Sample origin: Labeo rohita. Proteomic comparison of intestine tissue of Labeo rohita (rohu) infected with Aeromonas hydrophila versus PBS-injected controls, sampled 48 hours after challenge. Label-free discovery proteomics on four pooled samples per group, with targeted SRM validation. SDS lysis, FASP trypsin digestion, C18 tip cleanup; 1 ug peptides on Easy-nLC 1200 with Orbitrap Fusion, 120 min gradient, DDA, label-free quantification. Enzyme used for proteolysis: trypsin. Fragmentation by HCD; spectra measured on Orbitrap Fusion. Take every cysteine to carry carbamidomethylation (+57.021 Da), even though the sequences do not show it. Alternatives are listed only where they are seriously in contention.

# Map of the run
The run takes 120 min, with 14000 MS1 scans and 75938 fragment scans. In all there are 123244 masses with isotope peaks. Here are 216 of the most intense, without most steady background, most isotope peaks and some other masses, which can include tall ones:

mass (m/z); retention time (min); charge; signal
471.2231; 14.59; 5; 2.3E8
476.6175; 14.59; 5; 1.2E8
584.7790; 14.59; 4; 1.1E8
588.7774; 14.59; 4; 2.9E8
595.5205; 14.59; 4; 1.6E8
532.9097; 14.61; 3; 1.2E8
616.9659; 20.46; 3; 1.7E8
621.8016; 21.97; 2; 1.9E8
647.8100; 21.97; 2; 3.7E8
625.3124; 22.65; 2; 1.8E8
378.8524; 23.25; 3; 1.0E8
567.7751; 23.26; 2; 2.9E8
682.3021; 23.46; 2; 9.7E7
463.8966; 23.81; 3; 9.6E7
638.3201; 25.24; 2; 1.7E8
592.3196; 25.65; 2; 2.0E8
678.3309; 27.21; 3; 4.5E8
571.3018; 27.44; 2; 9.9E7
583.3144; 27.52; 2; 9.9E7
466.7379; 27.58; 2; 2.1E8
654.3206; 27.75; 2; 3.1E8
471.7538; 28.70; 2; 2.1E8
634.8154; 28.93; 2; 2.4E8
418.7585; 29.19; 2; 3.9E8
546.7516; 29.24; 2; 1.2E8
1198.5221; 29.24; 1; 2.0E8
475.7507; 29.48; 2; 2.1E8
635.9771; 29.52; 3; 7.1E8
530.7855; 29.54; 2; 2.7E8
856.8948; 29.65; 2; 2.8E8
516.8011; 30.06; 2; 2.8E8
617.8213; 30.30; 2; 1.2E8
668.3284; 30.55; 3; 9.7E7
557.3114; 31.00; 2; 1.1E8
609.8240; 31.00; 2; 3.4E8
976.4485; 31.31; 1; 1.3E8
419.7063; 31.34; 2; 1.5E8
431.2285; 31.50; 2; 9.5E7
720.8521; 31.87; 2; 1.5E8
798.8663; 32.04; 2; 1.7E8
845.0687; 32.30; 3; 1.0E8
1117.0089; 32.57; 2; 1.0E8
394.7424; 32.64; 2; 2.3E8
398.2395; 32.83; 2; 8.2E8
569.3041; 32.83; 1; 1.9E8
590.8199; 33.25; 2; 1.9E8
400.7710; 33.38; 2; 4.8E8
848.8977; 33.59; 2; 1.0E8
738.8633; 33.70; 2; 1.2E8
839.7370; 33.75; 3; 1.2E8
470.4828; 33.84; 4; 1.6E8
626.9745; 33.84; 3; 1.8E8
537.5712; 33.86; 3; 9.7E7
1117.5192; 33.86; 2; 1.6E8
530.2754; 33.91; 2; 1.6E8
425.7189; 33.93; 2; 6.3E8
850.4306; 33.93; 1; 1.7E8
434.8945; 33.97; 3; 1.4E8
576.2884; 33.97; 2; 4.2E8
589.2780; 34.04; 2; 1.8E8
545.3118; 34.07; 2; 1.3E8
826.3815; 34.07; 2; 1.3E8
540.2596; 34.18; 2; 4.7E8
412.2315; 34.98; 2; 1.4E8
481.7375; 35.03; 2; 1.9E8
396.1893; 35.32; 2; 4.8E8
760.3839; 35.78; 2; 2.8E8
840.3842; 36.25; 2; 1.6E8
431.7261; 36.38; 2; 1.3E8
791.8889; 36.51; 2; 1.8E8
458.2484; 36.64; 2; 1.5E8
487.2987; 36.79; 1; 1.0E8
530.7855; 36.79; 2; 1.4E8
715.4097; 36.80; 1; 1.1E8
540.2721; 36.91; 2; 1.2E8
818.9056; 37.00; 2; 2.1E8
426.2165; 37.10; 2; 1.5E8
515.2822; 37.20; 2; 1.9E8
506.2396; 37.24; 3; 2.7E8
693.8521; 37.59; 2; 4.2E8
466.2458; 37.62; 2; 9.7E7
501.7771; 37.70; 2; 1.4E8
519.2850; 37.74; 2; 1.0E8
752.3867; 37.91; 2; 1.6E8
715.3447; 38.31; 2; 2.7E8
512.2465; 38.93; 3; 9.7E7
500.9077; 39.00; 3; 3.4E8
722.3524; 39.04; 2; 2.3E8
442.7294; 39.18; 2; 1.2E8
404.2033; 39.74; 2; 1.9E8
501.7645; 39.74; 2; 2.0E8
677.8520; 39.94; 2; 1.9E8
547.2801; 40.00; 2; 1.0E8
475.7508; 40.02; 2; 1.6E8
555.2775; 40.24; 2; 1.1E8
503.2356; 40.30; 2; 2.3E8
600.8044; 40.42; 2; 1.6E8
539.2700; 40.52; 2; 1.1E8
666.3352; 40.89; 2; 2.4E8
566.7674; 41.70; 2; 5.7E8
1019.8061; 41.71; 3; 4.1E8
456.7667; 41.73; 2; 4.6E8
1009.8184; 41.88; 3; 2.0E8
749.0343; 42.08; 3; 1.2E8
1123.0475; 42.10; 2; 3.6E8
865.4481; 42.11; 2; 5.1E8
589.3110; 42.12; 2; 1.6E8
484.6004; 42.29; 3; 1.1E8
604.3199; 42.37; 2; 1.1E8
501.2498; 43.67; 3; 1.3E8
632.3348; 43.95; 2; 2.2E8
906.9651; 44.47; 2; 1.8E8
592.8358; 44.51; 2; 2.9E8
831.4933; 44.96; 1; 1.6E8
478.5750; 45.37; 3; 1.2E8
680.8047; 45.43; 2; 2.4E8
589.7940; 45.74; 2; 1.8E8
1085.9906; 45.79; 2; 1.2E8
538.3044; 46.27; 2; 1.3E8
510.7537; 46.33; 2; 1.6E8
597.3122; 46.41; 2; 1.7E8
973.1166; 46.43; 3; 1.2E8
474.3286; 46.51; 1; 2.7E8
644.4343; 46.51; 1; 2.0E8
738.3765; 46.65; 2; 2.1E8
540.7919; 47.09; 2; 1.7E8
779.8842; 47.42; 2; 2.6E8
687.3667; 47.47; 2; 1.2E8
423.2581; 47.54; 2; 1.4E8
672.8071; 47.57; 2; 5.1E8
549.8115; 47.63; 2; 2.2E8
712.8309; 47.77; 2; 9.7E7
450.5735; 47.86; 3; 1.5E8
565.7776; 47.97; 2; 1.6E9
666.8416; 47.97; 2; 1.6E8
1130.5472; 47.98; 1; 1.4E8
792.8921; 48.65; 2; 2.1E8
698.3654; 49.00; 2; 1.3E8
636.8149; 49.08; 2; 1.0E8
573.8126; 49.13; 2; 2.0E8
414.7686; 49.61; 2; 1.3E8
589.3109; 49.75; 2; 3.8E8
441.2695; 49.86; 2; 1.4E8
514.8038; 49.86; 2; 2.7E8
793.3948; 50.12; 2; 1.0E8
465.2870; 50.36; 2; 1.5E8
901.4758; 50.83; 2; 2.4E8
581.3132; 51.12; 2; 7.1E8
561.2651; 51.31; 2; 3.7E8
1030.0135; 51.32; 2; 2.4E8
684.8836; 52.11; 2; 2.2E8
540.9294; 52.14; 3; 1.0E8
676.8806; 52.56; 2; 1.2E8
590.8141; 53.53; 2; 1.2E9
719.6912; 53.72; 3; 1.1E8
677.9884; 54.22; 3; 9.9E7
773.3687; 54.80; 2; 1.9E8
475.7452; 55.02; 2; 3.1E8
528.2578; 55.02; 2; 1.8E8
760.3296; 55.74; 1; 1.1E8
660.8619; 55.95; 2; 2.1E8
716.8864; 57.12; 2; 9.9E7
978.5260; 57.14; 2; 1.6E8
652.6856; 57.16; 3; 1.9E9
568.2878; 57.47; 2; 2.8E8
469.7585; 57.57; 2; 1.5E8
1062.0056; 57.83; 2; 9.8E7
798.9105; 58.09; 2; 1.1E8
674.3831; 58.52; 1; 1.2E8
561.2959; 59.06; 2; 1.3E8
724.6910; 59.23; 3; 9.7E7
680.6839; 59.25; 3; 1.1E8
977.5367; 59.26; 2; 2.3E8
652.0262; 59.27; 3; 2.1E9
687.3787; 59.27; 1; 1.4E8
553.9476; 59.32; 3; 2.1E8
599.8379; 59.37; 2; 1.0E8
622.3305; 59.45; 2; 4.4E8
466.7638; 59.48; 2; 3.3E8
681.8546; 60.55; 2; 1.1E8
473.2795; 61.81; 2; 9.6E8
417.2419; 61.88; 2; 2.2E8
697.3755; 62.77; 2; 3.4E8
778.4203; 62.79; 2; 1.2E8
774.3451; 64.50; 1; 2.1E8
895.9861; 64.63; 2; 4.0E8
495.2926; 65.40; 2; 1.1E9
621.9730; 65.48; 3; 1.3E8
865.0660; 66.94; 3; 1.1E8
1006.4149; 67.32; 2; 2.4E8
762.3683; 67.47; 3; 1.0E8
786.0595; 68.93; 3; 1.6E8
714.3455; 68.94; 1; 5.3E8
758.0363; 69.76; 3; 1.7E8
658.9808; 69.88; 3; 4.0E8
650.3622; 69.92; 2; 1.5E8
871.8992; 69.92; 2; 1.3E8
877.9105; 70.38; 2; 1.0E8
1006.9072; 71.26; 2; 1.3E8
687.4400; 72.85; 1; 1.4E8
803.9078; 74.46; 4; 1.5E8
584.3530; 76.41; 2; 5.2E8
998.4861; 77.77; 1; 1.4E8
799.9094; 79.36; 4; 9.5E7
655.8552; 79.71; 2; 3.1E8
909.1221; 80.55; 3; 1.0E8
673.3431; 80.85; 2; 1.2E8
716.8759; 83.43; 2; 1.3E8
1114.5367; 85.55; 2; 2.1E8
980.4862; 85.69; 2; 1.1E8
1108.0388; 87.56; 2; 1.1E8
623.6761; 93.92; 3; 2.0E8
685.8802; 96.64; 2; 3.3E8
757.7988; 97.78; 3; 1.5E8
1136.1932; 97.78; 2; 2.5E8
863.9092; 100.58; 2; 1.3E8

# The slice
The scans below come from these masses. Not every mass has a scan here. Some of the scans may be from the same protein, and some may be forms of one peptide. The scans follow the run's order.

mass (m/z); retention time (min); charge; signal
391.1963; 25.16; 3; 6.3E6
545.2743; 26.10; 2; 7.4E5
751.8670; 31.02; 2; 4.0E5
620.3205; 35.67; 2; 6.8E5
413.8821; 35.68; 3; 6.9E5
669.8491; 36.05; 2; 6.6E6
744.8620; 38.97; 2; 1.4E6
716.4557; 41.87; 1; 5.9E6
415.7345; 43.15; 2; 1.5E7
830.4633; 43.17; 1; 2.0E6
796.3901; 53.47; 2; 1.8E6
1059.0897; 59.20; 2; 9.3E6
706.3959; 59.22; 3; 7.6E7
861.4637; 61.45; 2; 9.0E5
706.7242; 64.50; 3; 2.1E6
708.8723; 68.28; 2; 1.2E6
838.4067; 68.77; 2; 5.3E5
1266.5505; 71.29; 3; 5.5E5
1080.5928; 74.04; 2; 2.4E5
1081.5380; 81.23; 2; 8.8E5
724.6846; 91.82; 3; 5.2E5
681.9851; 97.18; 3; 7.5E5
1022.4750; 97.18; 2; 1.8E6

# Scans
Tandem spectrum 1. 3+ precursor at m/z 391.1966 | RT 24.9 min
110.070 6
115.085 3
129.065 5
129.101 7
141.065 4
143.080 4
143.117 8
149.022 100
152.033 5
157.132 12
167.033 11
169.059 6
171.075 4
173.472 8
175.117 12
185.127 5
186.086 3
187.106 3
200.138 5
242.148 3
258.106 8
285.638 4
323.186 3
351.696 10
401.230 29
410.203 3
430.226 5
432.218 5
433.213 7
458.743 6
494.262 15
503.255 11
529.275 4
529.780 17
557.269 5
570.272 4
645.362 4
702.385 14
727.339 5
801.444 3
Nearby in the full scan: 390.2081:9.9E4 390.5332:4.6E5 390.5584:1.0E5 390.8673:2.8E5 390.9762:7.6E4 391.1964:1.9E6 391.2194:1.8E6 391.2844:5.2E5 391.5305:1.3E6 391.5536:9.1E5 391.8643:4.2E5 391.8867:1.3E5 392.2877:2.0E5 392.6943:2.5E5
Identified fragments: none
Peptide call: unknown

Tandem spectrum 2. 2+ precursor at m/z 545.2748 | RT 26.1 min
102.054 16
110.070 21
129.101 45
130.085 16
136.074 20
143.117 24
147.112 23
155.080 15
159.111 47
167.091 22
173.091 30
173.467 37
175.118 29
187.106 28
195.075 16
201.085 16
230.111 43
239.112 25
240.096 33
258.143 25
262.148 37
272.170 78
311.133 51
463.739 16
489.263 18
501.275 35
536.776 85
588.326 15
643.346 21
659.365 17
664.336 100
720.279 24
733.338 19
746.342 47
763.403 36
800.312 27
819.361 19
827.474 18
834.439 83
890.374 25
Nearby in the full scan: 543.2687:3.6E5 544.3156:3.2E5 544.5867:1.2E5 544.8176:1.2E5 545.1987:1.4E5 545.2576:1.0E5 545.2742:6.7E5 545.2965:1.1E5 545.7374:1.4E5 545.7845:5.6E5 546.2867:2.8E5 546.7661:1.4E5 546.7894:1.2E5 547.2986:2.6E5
Identified fragments: 147.112 (y1) | 489.263 (y4) | 588.326 (y5) | 659.365 (y6) | 201.085 (b2) | 129.101 (y1-H2O) | 130.085 (y1-NH3) | 102.054 (a1) | 173.091 (a2)
Peptide call: EAETAVVQDK - fairly high
Source protein: Poly [ADP-ribose] polymerase (H4Q32_008156, A0ABQ8MCI3)

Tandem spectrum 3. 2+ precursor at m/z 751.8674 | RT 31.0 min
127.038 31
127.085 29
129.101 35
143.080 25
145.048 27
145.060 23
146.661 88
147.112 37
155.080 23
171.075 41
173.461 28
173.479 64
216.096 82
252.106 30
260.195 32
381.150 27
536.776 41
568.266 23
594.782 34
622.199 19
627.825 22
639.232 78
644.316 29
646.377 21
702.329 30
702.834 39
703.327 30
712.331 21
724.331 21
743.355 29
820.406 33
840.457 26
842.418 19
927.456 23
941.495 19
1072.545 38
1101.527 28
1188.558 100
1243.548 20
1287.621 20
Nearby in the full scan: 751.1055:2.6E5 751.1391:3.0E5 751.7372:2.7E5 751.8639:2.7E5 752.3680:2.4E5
Identified fragments: 147.112 (y1) | 260.195 (y2) | 646.377 (y6) | 840.457 (y8) | 941.495 (y9) | 1101.527 (y10) | 1188.558 (y11) | 594.782 (y11²⁺) | 1287.621 (y12) | 644.316 (y12²⁺) | 145.060 (b2) | 216.096 (b3) | 129.101 (y1-H2O) | 743.355 (p-NH3²⁺) | 252.106 (internal-GHG) | 381.150 (internal-GHGE)
Peptide call: SGAVSCTGHGESILK - high
Source protein: Isoaspartyl peptidase/L-asparaginase (ROHU_019801, A0A498N7Y2)

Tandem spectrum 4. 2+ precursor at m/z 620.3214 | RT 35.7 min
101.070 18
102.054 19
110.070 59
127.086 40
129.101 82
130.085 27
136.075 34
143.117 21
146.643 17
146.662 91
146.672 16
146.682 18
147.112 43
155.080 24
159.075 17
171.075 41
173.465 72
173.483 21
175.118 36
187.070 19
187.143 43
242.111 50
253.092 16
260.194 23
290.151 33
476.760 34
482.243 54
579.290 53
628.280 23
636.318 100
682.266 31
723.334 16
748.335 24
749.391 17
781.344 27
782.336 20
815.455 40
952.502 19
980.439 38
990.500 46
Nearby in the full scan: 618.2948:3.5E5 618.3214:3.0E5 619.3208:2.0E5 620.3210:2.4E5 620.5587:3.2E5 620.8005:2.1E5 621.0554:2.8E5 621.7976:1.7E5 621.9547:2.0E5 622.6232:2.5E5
Identified fragments: 147.112 (y1) | 260.194 (y2) | 815.455 (y8) | 952.502 (y9) | 476.760 (y9²⁺) | 187.070 (b2) | 682.266 (b7) | 781.344 (b8) | 980.439 (b10) | 129.101 (y1-H2O) | 130.085 (y1-NH3) | 159.075 (a2) | 101.070 (imm. Q) | 110.070 (imm. H)
Peptide call: DATHDAAVQALK - high
Source protein: Beta-2-syntrophin (H4Q32_018063, A0ABQ8LCU8)

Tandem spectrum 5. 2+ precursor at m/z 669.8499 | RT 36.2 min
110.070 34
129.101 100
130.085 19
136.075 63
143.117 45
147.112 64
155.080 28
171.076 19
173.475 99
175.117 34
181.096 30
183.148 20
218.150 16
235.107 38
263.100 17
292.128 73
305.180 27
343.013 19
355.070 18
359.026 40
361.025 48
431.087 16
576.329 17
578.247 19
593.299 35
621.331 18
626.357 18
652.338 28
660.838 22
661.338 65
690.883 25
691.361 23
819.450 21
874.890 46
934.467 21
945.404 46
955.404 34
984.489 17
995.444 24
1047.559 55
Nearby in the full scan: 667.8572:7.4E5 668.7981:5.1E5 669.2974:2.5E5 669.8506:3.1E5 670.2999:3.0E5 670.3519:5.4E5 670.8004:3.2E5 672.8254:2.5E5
Identified fragments: 147.112 (y1) | 218.150 (y2) | 305.180 (y3) | 576.329 (y6) | 691.361 (y7) | 819.450 (y8) | 934.467 (y9) | 1047.559 (y10) | 292.128 (b2) | 129.101 (y1-H2O) | 130.085 (y1-NH3) | 660.838 (p-H2O²⁺) | 661.338 (p-NH3²⁺) | 136.075 (imm. Y)
Peptide call: YQLDKDASISAK - medium; or YQLDKDASLSAK - very low
These differ only by I and L, which have the same mass.
Source protein: Non-selective voltage-gated ion channel VDAC2 (H4Q32_009021, A0ABQ8M445)

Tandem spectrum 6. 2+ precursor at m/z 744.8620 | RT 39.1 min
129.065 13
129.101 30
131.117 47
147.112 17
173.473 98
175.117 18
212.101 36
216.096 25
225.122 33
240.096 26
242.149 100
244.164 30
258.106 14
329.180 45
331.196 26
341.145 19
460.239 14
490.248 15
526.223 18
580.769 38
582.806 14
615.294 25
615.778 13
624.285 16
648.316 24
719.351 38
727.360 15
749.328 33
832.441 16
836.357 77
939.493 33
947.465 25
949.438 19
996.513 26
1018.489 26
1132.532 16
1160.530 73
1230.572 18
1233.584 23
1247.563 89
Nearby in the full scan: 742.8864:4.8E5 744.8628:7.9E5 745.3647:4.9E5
Identified fragments: 147.112 (y1) | 244.164 (y2) | 331.196 (y3) | 460.239 (y4) | 749.328 (y7) | 836.357 (y8) | 949.438 (y9) | 1160.530 (y11) | 580.769 (y11²⁺) | 1247.563 (y12) | 624.285 (y12²⁺) | 242.149 (b2) | 329.180 (b3) | 129.101 (y1-H2O) | 615.778 (y12-NH3²⁺) | 225.122 (b2-NH3) | 212.101 (internal-PN) | 216.096 (internal-QS)
Peptide call: LQSPNLSSSDESPK - high
Source protein: Beta-2-syntrophin (H4Q32_018063, A0ABQ8LCU8)
Apparently also in the isolation window: EQTNADLASADVEK/2 at m/z 745.85, with 258.106 (b2) | 490.248 (y4) | 648.316 (y6) | 719.351 (y7) | 832.441 (y8) | 947.465 (y9) | 1132.532 (y11) | 1233.584 (y12)

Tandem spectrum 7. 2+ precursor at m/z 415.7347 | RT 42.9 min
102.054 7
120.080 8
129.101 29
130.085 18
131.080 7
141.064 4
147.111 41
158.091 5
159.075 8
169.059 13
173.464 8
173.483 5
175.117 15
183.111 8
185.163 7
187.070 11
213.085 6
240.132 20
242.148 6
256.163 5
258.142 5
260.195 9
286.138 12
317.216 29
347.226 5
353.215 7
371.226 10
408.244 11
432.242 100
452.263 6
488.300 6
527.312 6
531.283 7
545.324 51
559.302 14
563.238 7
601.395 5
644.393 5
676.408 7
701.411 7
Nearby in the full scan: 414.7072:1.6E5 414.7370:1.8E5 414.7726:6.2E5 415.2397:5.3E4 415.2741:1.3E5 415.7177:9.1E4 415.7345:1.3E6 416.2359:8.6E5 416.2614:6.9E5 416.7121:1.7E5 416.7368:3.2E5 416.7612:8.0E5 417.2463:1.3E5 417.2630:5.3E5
Identified fragments: 147.111 (y1) | 317.216 (y3) | 432.242 (y4) | 545.324 (y5) | 644.393 (y6) | 187.070 (b2) | 286.138 (b3) | 129.101 (y1-H2O) | 130.085 (y1-NH3) | 527.312 (y5-H2O) | 169.059 (b2-H2O) | 159.075 (a2) | 258.142 (a3)
Peptide call: DAVIDAVK - high
Source protein: Collagen alpha-1(XIV) chain-like protein (ROHU_019518, A0A498N8X5)

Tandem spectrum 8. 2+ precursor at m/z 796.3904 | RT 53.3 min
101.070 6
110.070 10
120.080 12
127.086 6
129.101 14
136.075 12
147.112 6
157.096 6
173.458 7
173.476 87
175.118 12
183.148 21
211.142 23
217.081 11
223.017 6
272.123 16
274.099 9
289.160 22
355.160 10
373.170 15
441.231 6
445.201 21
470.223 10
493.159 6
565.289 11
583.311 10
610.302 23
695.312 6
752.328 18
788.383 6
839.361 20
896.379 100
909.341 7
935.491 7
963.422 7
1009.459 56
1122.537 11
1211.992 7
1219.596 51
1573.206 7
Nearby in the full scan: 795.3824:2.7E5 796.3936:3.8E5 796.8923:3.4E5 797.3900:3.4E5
Identified fragments: 175.118 (y1) | 289.160 (y2) | 695.312 (y6) | 752.328 (y7) | 839.361 (y8) | 896.379 (y9) | 1009.459 (y10) | 1122.537 (y11) | 1219.596 (y12) | 610.302 (y12²⁺) | 157.096 (b2) | 272.123 (b3) | 373.170 (b4) | 470.223 (b5) | 583.311 (b6) | 355.160 (b4-H2O) | 565.289 (b6-H2O) | 129.101 (a2) | 183.148 (internal-PI-CO) | 211.142 (internal-PI) | 217.081 (internal-DT) | 274.099 (internal-GDT) | 136.075 (imm. Y)
Peptide call: VGDTPIIGSGGYADNR - high
Source protein: Isoaspartyl peptidase/L-asparaginase (ROHU_019801, A0A498N7Y2)

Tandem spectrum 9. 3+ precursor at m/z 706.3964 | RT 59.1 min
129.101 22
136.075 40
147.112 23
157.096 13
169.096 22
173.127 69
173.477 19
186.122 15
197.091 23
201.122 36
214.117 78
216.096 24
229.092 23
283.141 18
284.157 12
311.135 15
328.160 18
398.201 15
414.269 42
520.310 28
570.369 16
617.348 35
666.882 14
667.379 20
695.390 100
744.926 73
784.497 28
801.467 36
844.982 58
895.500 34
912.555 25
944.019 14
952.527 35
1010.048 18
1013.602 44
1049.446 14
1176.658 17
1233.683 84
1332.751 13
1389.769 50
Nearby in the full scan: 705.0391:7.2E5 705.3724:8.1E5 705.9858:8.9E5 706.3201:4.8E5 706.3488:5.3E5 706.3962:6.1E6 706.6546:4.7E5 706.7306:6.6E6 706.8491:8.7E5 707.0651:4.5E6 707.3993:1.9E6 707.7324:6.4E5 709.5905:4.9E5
Identified fragments: 147.112 (y1) | 414.269 (y4) | 570.369 (y5) | 784.497 (y7) | 912.555 (y8) | 1013.602 (y9) | 1176.658 (y10) | 1233.683 (y11) | 617.348 (y11²⁺) | 1332.751 (y12) | 666.882 (y12²⁺) | 1389.769 (y13) | 695.390 (y13²⁺) | 744.926 (y14²⁺) | 801.467 (y15²⁺) | 844.982 (y16²⁺) | 895.500 (y17²⁺) | 952.527 (y18²⁺) | 214.117 (b2) | 328.160 (b3) | 129.101 (y1-H2O) | 944.019 (y18-NH3²⁺) | 197.091 (b2-NH3) | 311.135 (b3-NH3) | 186.122 (a2) | 157.096 (internal-VG) | 173.127 (internal-SL-CO) | 201.122 (internal-SL) | 216.096 (internal-NT) | 229.092 (internal-NN) | 136.075 (imm. Y) | 667.379 (y12²⁺ isotope)
Peptide call: VNNTSLVGVGYTQTLRPGIK - high
Source protein: Non-selective voltage-gated ion channel VDAC2 (H4Q32_009021, A0ABQ8M445)

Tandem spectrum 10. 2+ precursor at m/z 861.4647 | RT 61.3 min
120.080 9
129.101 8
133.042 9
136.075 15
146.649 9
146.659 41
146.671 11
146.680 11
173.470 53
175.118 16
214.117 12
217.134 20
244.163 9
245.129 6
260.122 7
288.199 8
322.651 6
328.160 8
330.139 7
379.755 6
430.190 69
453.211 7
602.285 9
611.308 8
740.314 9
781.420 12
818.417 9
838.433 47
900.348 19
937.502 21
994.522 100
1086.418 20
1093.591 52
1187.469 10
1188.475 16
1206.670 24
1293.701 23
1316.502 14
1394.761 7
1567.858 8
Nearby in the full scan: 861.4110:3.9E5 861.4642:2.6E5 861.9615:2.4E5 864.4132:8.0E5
Against scan 9, this peptide measures about 395.25 Da lighter. Recurring here: scan 9's b2 and b3. Moved by the same mass: scan 9's y5 to 175.118 (y1 here), y10 to 781.420 (y6 here), y11 to 838.433 (y7 here), y12 to 937.502 (y8 here), y13 to 994.522 (y9 here).
Identified fragments: 175.118 (y1) | 288.199 (y2) | 781.420 (y6) | 838.433 (y7) | 937.502 (y8) | 994.522 (y9) | 1093.591 (y10) | 1206.670 (y11) | 1293.701 (y12) | 1394.761 (y13) | 214.117 (b2) | 328.160 (b3) | 611.308 (b6-H2O) | 330.139 (internal-NNT) | 136.075 (imm. Y)
Peptide call: VNNTSLVGVGYTQTLR - high
Source protein: Non-selective voltage-gated ion channel VDAC2 (H4Q32_009021, A0ABQ8M445)

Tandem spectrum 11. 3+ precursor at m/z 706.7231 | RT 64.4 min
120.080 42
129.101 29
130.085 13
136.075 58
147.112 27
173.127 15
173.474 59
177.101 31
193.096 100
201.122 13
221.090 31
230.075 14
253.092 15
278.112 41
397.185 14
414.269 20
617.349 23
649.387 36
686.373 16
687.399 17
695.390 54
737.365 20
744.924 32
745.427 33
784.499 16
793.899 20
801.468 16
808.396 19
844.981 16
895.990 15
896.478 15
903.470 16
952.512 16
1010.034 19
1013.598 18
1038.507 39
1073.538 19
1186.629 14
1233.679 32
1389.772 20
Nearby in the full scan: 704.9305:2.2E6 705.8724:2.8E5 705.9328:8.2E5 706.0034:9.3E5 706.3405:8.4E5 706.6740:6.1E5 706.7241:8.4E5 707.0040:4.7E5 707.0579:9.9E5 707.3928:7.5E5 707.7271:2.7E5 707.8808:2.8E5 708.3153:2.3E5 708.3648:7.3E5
Against scan 9, this peptide measures about 0.98 Da heavier. Recurring here: that scan's y11, y11²⁺, y13, y13²⁺, y14²⁺, y15²⁺, y16²⁺ and y18²⁺.
Identified fragments: 147.112 (y1) | 414.269 (y4) | 784.499 (y7) | 1013.598 (y9) | 1233.679 (y11) | 617.349 (y11²⁺) | 1389.772 (y13) | 695.390 (y13²⁺) | 744.924 (y14²⁺) | 801.468 (y15²⁺) | 844.981 (y16²⁺) | 952.512 (y18²⁺) | 1010.034 (y19²⁺) | 129.101 (y1-H2O) | 130.085 (y1-NH3) | 136.075 (imm. Y) | 745.427 (y14²⁺ isotope)
Peptide call: VN(+0.98)NTSLVGVGYTQTLRPGIK - fairly high; or VNN(+0.98)TSLVGVGYTQTLRPGIK - very low
The fragments leave the site open.
Source protein: Non-selective voltage-gated ion channel VDAC2 (H4Q32_009021, A0ABQ8M445)

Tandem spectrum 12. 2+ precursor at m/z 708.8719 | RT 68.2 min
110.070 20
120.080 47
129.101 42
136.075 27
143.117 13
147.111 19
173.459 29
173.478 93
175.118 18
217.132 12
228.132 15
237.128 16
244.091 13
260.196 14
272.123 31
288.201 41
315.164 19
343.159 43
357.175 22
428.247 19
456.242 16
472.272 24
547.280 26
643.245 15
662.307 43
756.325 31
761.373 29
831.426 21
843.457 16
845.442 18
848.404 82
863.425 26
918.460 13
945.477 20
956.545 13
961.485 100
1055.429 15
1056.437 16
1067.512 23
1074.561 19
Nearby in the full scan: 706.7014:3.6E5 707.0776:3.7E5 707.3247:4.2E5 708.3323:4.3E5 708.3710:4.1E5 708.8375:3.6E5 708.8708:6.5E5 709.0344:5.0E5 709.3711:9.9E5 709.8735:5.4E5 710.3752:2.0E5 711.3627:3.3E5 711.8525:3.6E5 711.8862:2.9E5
Identified fragments: 175.118 (y1) | 288.201 (y2) | 547.280 (y5) | 662.307 (y6) | 761.373 (y7) | 848.404 (y8) | 961.485 (y9) | 272.123 (b3) | 343.159 (b4) | 456.242 (b5) | 129.101 (a2) | 315.164 (a4) | 428.247 (a5) | 244.091 (internal-GDA) | 357.175 (internal-GDAI)
Peptide call: VGDAILSVN(+0.98)GSDLR - high
Source protein: Beta-2-syntrophin (H4Q32_018063, A0ABQ8LCU8)

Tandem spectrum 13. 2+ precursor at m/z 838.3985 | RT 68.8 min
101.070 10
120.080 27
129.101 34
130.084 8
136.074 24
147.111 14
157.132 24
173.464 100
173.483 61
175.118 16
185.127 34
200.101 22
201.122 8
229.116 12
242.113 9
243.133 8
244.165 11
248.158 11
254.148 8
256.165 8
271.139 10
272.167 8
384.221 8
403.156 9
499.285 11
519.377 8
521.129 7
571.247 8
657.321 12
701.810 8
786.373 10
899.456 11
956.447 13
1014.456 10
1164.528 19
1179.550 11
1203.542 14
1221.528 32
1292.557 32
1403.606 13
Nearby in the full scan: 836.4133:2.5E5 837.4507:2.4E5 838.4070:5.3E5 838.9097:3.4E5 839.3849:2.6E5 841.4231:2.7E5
Identified fragments: 147.111 (y1) | 248.158 (y2) | 657.321 (y5) | 786.373 (y6) | 1164.528 (y10) | 1221.528 (y11) | 1292.557 (y12) | 185.127 (b2) | 256.165 (b3) | 384.221 (b4) | 129.101 (y1-H2O) | 130.084 (y1-NH3) | 1203.542 (y11-H2O) | 1403.606 (y13-NH3) | 701.810 (y13-H2O²⁺) | 157.132 (a2) | 200.101 (internal-AQ) | 271.139 (internal-AQA) | 101.070 (imm. Q) | 120.080 (imm. F) | 136.074 (imm. Y)
Peptide call: ALAQAGGGTYEFFDTK - high
Source protein: Poly [ADP-ribose] polymerase (H4Q32_008156, A0ABQ8MCI3)

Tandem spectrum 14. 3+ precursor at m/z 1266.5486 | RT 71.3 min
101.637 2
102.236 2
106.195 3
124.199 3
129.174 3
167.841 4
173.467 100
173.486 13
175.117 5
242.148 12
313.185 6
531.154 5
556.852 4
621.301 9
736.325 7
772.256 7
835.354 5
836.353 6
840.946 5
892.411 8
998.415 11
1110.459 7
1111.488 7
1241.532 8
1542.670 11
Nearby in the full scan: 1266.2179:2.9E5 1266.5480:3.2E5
Identified fragments: none
Peptide call: no peptide assigned

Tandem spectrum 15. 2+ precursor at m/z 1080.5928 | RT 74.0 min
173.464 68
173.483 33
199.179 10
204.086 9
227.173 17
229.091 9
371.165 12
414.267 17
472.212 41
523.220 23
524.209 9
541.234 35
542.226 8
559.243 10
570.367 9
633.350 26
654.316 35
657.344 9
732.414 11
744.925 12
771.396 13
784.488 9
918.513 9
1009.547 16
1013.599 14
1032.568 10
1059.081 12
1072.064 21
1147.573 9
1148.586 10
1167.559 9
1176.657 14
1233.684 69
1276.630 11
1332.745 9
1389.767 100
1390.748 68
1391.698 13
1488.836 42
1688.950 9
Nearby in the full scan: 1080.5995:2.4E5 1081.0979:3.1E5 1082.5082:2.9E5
Against scan 9, this peptide measures about 43.00 Da heavier. Recurring here: that scan's y5, y7, y9, y10, y11, y12, y13 and y14²⁺. Moved by the same mass: that scan's b3 to 371.165.
Identified fragments: 414.267 (y4) | 570.367 (y5) | 784.488 (y7) | 1013.599 (y9) | 1176.657 (y10) | 1233.684 (y11) | 1332.745 (y12) | 1389.767 (y13) | 1488.836 (y14) | 744.925 (y14²⁺) | 1688.950 (y16) | 1009.547 (y19²⁺) | 371.165 (b3) | 472.212 (b4) | 559.243 (b5) | 771.396 (b7) | 1147.573 (b11) | 541.234 (b5-H2O) | 654.316 (b6-H2O) | 1072.064 (p-NH3²⁺) | 229.091 (internal-NN) | 1148.586 (b11 isotope)
Peptide call: (+43.01)-VNNTSLVGVGYTQTLRPGIK - fairly high
Source protein: Non-selective voltage-gated ion channel VDAC2 (H4Q32_009021, A0ABQ8M445)

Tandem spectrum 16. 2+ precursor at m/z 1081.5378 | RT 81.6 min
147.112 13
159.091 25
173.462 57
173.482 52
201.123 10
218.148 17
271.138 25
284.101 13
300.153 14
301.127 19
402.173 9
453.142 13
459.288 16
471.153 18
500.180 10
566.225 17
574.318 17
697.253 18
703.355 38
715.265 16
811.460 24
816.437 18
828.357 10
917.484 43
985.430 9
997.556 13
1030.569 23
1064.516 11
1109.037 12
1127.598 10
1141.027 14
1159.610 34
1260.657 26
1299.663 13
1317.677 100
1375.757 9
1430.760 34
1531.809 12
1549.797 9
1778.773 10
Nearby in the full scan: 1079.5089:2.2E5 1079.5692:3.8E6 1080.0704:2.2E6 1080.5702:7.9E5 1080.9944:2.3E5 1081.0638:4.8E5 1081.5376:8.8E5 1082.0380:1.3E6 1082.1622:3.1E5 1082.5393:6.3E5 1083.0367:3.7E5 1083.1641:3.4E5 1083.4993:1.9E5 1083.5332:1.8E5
Identified fragments: 147.112 (y1) | 218.148 (y2) | 459.288 (y4) | 574.318 (y5) | 703.355 (y6) | 816.437 (y7) | 917.484 (y8) | 1030.569 (y9) | 1159.610 (y10) | 1260.657 (y11) | 1317.677 (y12) | 1430.760 (y13) | 1531.809 (y14) | 301.127 (b2) | 402.173 (b3) | 201.123 (y2-NH3) | 1299.663 (y12-H2O) | 284.101 (b2-NH3) | 715.265 (b6-NH3) | 985.430 (b9-H2O) | 159.091 (imm. W)
Peptide call: WNTDNTLGTEITIEDQIAK - medium; or WNTDNTLGTEITLEDQLAK - very low
These differ only by I and L, which have the same mass.
Source protein: Non-selective voltage-gated ion channel VDAC2 (H4Q32_009021, A0ABQ8M445)

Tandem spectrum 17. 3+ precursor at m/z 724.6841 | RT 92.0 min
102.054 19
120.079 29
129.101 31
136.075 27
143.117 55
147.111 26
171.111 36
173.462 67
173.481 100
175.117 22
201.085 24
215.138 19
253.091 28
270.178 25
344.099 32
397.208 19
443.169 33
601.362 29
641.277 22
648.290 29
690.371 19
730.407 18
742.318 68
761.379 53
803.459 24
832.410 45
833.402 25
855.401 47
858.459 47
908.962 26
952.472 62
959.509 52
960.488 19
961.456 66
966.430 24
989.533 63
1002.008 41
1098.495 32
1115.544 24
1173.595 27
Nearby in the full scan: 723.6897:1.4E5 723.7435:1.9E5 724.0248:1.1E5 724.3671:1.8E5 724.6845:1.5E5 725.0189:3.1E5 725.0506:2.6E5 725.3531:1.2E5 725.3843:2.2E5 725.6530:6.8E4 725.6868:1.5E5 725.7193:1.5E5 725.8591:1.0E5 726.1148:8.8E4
Identified fragments: 147.111 (y1) | 397.208 (y3) | 641.277 (y5) | 742.318 (y6) | 855.401 (y7) | 1098.495 (y9) | 648.290 (b6) | 761.379 (b7) | 832.410 (b8) | 961.456 (b9) | 129.101 (y1-H2O) | 966.430 (y8-NH3) | 102.054 (imm. E) | 120.079 (imm. F) | 136.075 (imm. Y)
Peptide call: KAFDDAIAELDQLTEDSYK - high
Source protein: 14-3-3-like protein 1 (H4Q32_003435, A0ABQ8MQU5)
Apparently also in the isolation window: GLVSSDELAKDVTGAEALLER/3 at m/z 725.05, with 171.111 (b2) | 175.117 (y1) | 270.178 (b3) | 601.362 (y5) | 730.407 (y6) | 858.459 (y8) | 959.509 (y9) | 1115.544 (b11) | 1173.595 (y11)

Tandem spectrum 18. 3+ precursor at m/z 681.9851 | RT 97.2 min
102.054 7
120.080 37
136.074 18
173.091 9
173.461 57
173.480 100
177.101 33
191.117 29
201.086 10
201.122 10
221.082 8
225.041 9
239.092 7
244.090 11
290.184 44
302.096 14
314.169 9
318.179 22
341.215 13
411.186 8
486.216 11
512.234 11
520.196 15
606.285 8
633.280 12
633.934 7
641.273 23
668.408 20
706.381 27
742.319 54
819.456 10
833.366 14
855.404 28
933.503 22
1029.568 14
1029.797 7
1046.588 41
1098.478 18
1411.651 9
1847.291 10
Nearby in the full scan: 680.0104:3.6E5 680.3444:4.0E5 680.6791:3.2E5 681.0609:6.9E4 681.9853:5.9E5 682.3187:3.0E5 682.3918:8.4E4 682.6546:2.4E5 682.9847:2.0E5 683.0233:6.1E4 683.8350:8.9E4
Relative to scan 17, this peptide measures about 128.10 Da lighter. Recurring here: that scan's y5, y6, y7 and y9. Shifted by that mass: scan 17's b6 to 520.196 (b5 here), b7 to 633.280 (b6 here), b9 to 833.366 (b8 here).
Identified fragments: 512.234 (y4) | 641.273 (y5) | 742.319 (y6) | 855.404 (y7) | 1098.478 (y9) | 606.285 (y10²⁺) | 1411.651 (y12) | 520.196 (b5) | 633.280 (b6) | 833.366 (b8) | 191.117 (a2) | 302.096 (internal-DDA) | 314.169 (internal-IAE) | 486.216 (internal-ELDQ) | 102.054 (imm. E) | 120.080 (imm. F) | 136.074 (imm. Y)
Peptide call: AFDDAIAELDQLTEDSYK - fairly high
Source protein: 14-3-3-like protein 1 (H4Q32_003435, A0ABQ8MQU5)

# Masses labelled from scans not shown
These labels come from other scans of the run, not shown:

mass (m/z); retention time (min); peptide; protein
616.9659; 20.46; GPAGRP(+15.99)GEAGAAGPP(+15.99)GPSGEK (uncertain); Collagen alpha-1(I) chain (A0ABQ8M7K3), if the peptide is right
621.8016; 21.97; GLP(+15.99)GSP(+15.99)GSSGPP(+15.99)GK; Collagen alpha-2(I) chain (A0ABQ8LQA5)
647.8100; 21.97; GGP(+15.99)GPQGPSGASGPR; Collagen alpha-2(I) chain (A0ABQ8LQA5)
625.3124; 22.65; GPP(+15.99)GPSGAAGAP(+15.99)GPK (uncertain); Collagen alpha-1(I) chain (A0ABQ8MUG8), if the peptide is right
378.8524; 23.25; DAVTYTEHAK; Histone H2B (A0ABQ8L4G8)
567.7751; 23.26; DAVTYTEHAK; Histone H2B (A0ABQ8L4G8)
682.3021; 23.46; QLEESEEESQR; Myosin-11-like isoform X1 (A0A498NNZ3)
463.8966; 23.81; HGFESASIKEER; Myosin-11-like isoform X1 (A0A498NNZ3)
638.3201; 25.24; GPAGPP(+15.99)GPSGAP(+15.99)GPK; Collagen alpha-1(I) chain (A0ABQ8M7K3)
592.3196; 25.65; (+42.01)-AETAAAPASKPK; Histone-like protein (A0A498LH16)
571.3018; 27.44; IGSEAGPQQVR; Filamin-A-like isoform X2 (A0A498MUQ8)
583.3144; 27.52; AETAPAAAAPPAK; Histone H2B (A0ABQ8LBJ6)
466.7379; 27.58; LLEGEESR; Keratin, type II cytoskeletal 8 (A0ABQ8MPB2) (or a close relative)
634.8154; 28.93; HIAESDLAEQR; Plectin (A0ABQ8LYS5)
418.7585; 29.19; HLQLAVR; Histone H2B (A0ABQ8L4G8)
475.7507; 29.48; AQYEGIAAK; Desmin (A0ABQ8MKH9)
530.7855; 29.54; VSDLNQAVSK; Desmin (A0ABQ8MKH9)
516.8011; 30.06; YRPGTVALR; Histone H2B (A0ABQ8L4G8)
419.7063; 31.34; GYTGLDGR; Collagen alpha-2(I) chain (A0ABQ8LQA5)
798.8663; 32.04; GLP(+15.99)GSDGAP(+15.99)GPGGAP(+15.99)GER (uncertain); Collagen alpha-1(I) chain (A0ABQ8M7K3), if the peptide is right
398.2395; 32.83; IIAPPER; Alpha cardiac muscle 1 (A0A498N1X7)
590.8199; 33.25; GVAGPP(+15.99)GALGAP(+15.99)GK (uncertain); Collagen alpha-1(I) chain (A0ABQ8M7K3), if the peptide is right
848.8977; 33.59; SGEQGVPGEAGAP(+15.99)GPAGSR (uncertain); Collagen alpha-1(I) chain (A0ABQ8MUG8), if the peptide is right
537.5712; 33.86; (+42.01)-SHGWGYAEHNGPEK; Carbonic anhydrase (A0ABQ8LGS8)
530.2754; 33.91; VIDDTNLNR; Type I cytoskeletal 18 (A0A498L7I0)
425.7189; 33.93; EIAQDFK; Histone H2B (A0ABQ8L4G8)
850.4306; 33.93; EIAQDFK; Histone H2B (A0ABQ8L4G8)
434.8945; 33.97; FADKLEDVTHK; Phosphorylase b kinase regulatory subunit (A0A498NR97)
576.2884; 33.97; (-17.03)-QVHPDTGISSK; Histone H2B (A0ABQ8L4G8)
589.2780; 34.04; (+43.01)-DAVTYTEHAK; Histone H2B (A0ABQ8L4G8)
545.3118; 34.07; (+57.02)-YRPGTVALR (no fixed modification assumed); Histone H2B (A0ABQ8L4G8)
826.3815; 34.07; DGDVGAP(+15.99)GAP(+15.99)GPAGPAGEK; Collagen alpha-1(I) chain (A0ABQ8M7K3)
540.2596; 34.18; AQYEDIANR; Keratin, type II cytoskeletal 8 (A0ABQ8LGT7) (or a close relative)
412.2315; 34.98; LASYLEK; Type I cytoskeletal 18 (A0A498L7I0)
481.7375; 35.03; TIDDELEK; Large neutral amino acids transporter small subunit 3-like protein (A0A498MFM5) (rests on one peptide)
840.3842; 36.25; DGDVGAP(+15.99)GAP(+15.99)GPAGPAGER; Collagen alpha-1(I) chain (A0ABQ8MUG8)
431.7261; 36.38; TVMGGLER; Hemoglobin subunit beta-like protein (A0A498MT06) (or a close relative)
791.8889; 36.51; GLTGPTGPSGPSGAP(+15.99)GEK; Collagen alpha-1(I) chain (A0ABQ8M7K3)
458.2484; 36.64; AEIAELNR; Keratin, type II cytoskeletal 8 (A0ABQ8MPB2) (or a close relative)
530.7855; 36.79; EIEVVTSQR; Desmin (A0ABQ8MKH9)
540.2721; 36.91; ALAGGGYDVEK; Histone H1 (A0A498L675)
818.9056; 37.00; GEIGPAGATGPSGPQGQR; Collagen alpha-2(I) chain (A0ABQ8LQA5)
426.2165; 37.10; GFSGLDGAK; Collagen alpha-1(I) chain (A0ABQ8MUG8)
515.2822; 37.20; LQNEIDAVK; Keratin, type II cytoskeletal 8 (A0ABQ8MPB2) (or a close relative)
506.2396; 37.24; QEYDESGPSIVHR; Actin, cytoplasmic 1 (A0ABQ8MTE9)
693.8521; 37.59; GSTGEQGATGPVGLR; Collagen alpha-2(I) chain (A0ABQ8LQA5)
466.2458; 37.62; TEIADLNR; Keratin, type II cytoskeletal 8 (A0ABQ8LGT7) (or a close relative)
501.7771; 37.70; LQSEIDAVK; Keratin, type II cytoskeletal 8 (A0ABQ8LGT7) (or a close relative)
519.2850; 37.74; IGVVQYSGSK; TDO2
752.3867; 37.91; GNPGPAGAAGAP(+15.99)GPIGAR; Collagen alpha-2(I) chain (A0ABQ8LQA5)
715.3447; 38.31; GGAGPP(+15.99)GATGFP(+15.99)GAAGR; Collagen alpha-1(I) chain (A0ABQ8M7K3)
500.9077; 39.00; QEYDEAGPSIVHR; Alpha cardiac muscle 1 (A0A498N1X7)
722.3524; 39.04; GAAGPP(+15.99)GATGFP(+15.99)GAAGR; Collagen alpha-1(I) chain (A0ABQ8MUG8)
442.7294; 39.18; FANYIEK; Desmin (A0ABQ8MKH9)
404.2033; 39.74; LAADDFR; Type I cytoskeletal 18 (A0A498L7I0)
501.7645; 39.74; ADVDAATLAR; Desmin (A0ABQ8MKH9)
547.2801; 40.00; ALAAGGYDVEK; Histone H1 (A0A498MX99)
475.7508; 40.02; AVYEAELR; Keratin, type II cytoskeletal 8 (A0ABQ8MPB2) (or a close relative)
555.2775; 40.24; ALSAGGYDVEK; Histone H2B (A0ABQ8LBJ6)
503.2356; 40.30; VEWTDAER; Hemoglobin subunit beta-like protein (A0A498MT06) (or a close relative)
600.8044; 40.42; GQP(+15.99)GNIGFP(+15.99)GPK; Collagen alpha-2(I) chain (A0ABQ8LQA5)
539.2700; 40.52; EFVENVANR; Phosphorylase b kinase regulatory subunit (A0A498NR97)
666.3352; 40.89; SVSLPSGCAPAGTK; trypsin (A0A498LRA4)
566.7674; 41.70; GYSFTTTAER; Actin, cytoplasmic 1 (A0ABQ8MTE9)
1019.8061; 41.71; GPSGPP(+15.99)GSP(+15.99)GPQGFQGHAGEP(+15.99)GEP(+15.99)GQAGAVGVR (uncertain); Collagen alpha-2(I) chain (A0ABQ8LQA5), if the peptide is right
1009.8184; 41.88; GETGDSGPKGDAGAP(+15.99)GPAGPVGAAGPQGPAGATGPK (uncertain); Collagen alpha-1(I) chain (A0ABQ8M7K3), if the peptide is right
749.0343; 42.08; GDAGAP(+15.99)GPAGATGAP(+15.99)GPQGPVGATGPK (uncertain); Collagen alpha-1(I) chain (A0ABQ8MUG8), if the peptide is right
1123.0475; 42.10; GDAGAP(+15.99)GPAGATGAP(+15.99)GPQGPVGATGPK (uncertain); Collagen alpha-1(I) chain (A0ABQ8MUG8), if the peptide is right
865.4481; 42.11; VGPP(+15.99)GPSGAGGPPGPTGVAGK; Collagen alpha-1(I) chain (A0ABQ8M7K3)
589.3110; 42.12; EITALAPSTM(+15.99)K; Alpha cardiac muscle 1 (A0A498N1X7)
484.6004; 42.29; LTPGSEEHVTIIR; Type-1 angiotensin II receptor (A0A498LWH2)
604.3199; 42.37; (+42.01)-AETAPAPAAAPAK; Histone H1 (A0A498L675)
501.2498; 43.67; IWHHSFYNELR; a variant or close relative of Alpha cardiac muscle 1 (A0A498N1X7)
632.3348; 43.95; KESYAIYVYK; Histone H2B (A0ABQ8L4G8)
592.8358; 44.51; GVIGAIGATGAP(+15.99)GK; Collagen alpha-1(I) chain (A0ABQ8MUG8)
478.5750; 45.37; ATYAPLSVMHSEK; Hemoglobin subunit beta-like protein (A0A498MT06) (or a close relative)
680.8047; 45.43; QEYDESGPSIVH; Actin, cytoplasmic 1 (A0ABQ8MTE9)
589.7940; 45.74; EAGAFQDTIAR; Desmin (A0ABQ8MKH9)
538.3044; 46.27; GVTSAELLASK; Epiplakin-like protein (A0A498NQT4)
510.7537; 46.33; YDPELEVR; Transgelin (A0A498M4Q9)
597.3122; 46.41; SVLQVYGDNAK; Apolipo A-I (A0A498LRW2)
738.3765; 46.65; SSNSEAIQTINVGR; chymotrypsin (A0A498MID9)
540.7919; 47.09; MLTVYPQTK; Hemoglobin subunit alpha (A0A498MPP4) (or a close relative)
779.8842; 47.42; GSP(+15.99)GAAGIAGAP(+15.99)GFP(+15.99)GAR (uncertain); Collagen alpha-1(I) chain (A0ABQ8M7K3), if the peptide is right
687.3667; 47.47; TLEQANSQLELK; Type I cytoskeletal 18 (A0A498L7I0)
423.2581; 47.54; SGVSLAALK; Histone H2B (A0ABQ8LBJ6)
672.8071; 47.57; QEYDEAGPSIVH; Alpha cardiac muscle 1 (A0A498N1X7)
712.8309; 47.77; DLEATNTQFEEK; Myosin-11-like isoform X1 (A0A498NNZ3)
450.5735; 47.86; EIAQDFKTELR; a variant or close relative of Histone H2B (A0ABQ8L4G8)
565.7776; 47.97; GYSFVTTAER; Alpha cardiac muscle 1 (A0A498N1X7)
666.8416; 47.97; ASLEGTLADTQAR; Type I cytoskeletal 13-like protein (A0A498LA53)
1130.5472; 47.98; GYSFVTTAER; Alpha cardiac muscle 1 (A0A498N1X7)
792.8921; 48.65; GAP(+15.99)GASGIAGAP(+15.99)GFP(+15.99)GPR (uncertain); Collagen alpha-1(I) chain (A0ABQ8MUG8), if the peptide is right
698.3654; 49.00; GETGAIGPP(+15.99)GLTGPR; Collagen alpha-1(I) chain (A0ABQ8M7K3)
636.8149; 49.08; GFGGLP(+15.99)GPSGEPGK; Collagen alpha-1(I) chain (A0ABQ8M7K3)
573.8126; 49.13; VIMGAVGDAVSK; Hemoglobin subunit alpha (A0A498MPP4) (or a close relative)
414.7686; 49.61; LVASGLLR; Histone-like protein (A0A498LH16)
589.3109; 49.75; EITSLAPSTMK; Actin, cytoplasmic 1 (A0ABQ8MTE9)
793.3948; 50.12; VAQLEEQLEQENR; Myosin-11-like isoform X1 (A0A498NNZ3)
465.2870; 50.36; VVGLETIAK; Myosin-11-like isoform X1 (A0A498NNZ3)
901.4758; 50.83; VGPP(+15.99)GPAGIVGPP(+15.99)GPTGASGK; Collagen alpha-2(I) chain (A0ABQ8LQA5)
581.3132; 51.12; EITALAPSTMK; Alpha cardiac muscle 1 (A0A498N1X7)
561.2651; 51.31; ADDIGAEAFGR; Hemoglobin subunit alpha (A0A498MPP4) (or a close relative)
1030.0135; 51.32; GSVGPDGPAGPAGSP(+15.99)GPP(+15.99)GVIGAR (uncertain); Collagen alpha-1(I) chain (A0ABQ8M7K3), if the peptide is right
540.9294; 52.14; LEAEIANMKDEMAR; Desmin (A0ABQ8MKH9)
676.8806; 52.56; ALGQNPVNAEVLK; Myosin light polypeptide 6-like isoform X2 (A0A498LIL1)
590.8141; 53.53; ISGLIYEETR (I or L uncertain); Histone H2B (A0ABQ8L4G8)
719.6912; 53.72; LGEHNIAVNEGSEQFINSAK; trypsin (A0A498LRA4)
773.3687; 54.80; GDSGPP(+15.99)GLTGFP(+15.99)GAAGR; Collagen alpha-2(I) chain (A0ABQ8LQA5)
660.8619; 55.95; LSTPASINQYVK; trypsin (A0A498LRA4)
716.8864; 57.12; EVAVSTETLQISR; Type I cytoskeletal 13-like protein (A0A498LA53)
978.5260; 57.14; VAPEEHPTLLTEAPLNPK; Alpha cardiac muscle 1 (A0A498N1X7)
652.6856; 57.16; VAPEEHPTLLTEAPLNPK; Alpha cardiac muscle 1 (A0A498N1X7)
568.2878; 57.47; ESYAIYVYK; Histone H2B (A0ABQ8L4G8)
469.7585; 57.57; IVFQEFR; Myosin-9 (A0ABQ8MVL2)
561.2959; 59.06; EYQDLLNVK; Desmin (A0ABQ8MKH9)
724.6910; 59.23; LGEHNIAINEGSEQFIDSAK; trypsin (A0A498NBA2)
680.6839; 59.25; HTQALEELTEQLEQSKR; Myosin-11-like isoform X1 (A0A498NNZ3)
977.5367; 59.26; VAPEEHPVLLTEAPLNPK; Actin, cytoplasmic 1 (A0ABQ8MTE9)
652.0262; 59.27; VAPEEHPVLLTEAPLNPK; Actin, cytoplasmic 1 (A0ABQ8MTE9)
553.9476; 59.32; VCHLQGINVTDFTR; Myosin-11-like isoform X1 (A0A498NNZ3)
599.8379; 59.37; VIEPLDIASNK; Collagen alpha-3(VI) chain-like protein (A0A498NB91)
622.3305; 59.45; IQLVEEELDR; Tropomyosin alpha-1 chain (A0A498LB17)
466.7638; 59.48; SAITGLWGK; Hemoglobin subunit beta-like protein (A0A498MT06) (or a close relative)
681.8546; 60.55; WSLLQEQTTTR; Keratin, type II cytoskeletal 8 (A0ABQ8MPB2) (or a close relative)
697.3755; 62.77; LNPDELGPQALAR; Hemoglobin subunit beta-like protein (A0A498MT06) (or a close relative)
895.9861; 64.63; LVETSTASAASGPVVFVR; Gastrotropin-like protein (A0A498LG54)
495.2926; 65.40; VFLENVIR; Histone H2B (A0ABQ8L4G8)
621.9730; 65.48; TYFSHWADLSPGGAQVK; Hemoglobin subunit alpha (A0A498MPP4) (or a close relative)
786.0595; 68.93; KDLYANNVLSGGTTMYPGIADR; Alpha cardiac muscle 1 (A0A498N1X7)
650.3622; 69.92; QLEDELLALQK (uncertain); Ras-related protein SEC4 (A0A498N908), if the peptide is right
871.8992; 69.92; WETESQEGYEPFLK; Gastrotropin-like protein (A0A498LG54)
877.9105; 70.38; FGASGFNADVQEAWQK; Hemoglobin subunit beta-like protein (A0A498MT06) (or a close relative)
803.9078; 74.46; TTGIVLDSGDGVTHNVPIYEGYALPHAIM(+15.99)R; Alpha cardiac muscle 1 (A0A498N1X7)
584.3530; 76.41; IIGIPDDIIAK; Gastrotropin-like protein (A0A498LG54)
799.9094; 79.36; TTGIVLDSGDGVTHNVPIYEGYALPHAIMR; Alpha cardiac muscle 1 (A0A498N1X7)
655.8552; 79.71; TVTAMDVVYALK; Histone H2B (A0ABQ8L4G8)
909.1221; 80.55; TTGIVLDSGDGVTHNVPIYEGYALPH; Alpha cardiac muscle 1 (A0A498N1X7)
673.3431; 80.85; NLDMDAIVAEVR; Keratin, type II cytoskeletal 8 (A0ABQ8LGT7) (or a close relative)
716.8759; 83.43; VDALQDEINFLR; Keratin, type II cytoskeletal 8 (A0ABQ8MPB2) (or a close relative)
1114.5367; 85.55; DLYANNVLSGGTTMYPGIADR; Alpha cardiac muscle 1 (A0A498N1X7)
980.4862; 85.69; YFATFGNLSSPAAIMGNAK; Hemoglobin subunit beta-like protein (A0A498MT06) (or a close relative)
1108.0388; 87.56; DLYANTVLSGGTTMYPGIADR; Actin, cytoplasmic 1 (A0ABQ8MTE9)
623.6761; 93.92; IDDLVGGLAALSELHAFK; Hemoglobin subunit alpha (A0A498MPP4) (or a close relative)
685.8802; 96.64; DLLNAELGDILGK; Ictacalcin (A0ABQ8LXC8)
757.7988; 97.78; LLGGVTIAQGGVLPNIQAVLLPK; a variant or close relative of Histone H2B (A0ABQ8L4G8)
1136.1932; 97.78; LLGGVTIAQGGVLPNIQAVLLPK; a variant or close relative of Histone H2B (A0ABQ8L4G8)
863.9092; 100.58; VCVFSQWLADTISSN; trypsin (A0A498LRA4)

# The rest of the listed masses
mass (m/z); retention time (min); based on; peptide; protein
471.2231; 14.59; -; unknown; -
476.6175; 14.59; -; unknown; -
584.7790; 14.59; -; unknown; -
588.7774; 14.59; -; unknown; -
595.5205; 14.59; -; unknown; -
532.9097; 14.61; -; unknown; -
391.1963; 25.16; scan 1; unknown; -
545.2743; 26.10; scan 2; EAETAVVQDK; Poly [ADP-ribose] polymerase (A0ABQ8MCI3)
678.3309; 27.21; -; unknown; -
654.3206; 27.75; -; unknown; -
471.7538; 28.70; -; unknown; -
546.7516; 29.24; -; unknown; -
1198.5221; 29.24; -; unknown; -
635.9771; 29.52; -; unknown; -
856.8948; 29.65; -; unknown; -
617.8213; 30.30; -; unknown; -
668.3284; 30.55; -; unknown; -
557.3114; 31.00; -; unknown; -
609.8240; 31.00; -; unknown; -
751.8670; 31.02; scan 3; SGAVSCTGHGESILK; Isoaspartyl peptidase/L-asparaginase (A0A498N7Y2)
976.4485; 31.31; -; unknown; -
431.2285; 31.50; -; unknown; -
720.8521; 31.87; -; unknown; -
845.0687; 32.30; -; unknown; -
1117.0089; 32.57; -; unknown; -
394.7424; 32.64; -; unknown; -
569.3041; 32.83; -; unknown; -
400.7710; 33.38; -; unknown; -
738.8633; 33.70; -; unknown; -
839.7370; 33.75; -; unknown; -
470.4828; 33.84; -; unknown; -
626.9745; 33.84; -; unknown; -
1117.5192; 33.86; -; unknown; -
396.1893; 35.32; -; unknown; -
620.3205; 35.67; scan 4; DATHDAAVQALK; Beta-2-syntrophin (A0ABQ8LCU8)
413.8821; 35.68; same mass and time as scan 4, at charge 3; DATHDAAVQALK; Beta-2-syntrophin (A0ABQ8LCU8)
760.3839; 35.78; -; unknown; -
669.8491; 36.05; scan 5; YQLDKDASISAK (I or L uncertain); Non-selective voltage-gated ion channel VDAC2 (A0ABQ8M445)
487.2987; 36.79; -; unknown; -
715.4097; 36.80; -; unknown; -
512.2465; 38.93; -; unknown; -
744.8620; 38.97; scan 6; LQSPNLSSSDESPK; Beta-2-syntrophin (A0ABQ8LCU8)
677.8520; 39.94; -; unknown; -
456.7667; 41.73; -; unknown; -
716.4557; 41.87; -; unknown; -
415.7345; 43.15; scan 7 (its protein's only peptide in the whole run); DAVIDAVK; Collagen alpha-1(XIV) chain-like protein (A0A498N8X5) (rests on one peptide)
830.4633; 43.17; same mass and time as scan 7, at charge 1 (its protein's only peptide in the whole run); DAVIDAVK; Collagen alpha-1(XIV) chain-like protein (A0A498N8X5) (rests on one peptide)
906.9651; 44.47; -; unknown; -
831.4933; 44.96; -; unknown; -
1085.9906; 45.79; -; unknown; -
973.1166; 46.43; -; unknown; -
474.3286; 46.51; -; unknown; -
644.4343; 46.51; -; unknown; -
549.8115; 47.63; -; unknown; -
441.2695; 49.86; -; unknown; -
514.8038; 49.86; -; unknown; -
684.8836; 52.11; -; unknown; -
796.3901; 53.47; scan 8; VGDTPIIGSGGYADNR; Isoaspartyl peptidase/L-asparaginase (A0A498N7Y2)
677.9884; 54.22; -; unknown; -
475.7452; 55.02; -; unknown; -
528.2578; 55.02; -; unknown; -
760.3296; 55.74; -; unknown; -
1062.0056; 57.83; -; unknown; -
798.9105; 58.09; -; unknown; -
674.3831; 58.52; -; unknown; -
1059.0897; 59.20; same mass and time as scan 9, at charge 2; VNNTSLVGVGYTQTLRPGIK; Non-selective voltage-gated ion channel VDAC2 (A0ABQ8M445)
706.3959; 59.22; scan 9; VNNTSLVGVGYTQTLRPGIK; Non-selective voltage-gated ion channel VDAC2 (A0ABQ8M445)
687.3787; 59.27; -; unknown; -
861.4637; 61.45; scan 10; VNNTSLVGVGYTQTLR; Non-selective voltage-gated ion channel VDAC2 (A0ABQ8M445)
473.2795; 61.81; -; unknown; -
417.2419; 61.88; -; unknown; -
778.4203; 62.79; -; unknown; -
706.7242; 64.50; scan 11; VN(+0.98)NTSLVGVGYTQTLRPGIK (site uncertain); Non-selective voltage-gated ion channel VDAC2 (A0ABQ8M445)
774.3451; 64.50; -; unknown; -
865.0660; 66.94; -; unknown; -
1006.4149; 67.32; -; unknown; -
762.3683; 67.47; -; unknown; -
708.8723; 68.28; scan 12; VGDAILSVN(+0.98)GSDLR; Beta-2-syntrophin (A0ABQ8LCU8)
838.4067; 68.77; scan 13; ALAQAGGGTYEFFDTK; Poly [ADP-ribose] polymerase (A0ABQ8MCI3)
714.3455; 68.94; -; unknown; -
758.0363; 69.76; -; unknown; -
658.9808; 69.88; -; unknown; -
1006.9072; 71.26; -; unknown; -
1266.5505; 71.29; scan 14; unknown; -
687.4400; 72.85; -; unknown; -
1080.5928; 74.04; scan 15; (+43.01)-VNNTSLVGVGYTQTLRPGIK; Non-selective voltage-gated ion channel VDAC2 (A0ABQ8M445)
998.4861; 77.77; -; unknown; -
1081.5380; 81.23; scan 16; WNTDNTLGTEITIEDQIAK (I or L uncertain); Non-selective voltage-gated ion channel VDAC2 (A0ABQ8M445)
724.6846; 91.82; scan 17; KAFDDAIAELDQLTEDSYK; 14-3-3-like protein 1 (A0ABQ8MQU5)
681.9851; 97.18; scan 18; AFDDAIAELDQLTEDSYK; 14-3-3-like protein 1 (A0ABQ8MQU5)
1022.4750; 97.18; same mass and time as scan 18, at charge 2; AFDDAIAELDQLTEDSYK; 14-3-3-like protein 1 (A0ABQ8MQU5)

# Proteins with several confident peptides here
- Scans 2 and 13: 2 peptides of Poly [ADP-ribose] polymerase (H4Q32_008156, A0ABQ8MCI3). These scans cover residues 152-161 and 972-987 of its 1684 residues.
- Scans 3 and 8: 2 peptides of Isoaspartyl peptidase/L-asparaginase (ROHU_019801, A0A498N7Y2). These scans cover residues 190-220 of its 301 residues.
- Scans 4, 6 and 12: 3 peptides of Beta-2-syntrophin (H4Q32_018063, A0ABQ8LCU8). These scans cover residues 146-171 and 206-219 of its 517 residues.
- Scans 5, 9, 10, 11, 15 and 16: 4 peptides of Non-selective voltage-gated ion channel VDAC2 (H4Q32_009021, A0ABQ8M445). These scans cover residues 75-93 and 225-256 of its 283 residues.
- Scans 17 and 18: 2 peptides of 14-3-3-like protein 1 (H4Q32_003435, A0ABQ8MQU5). These scans cover residues 61-79 of its 125 residues.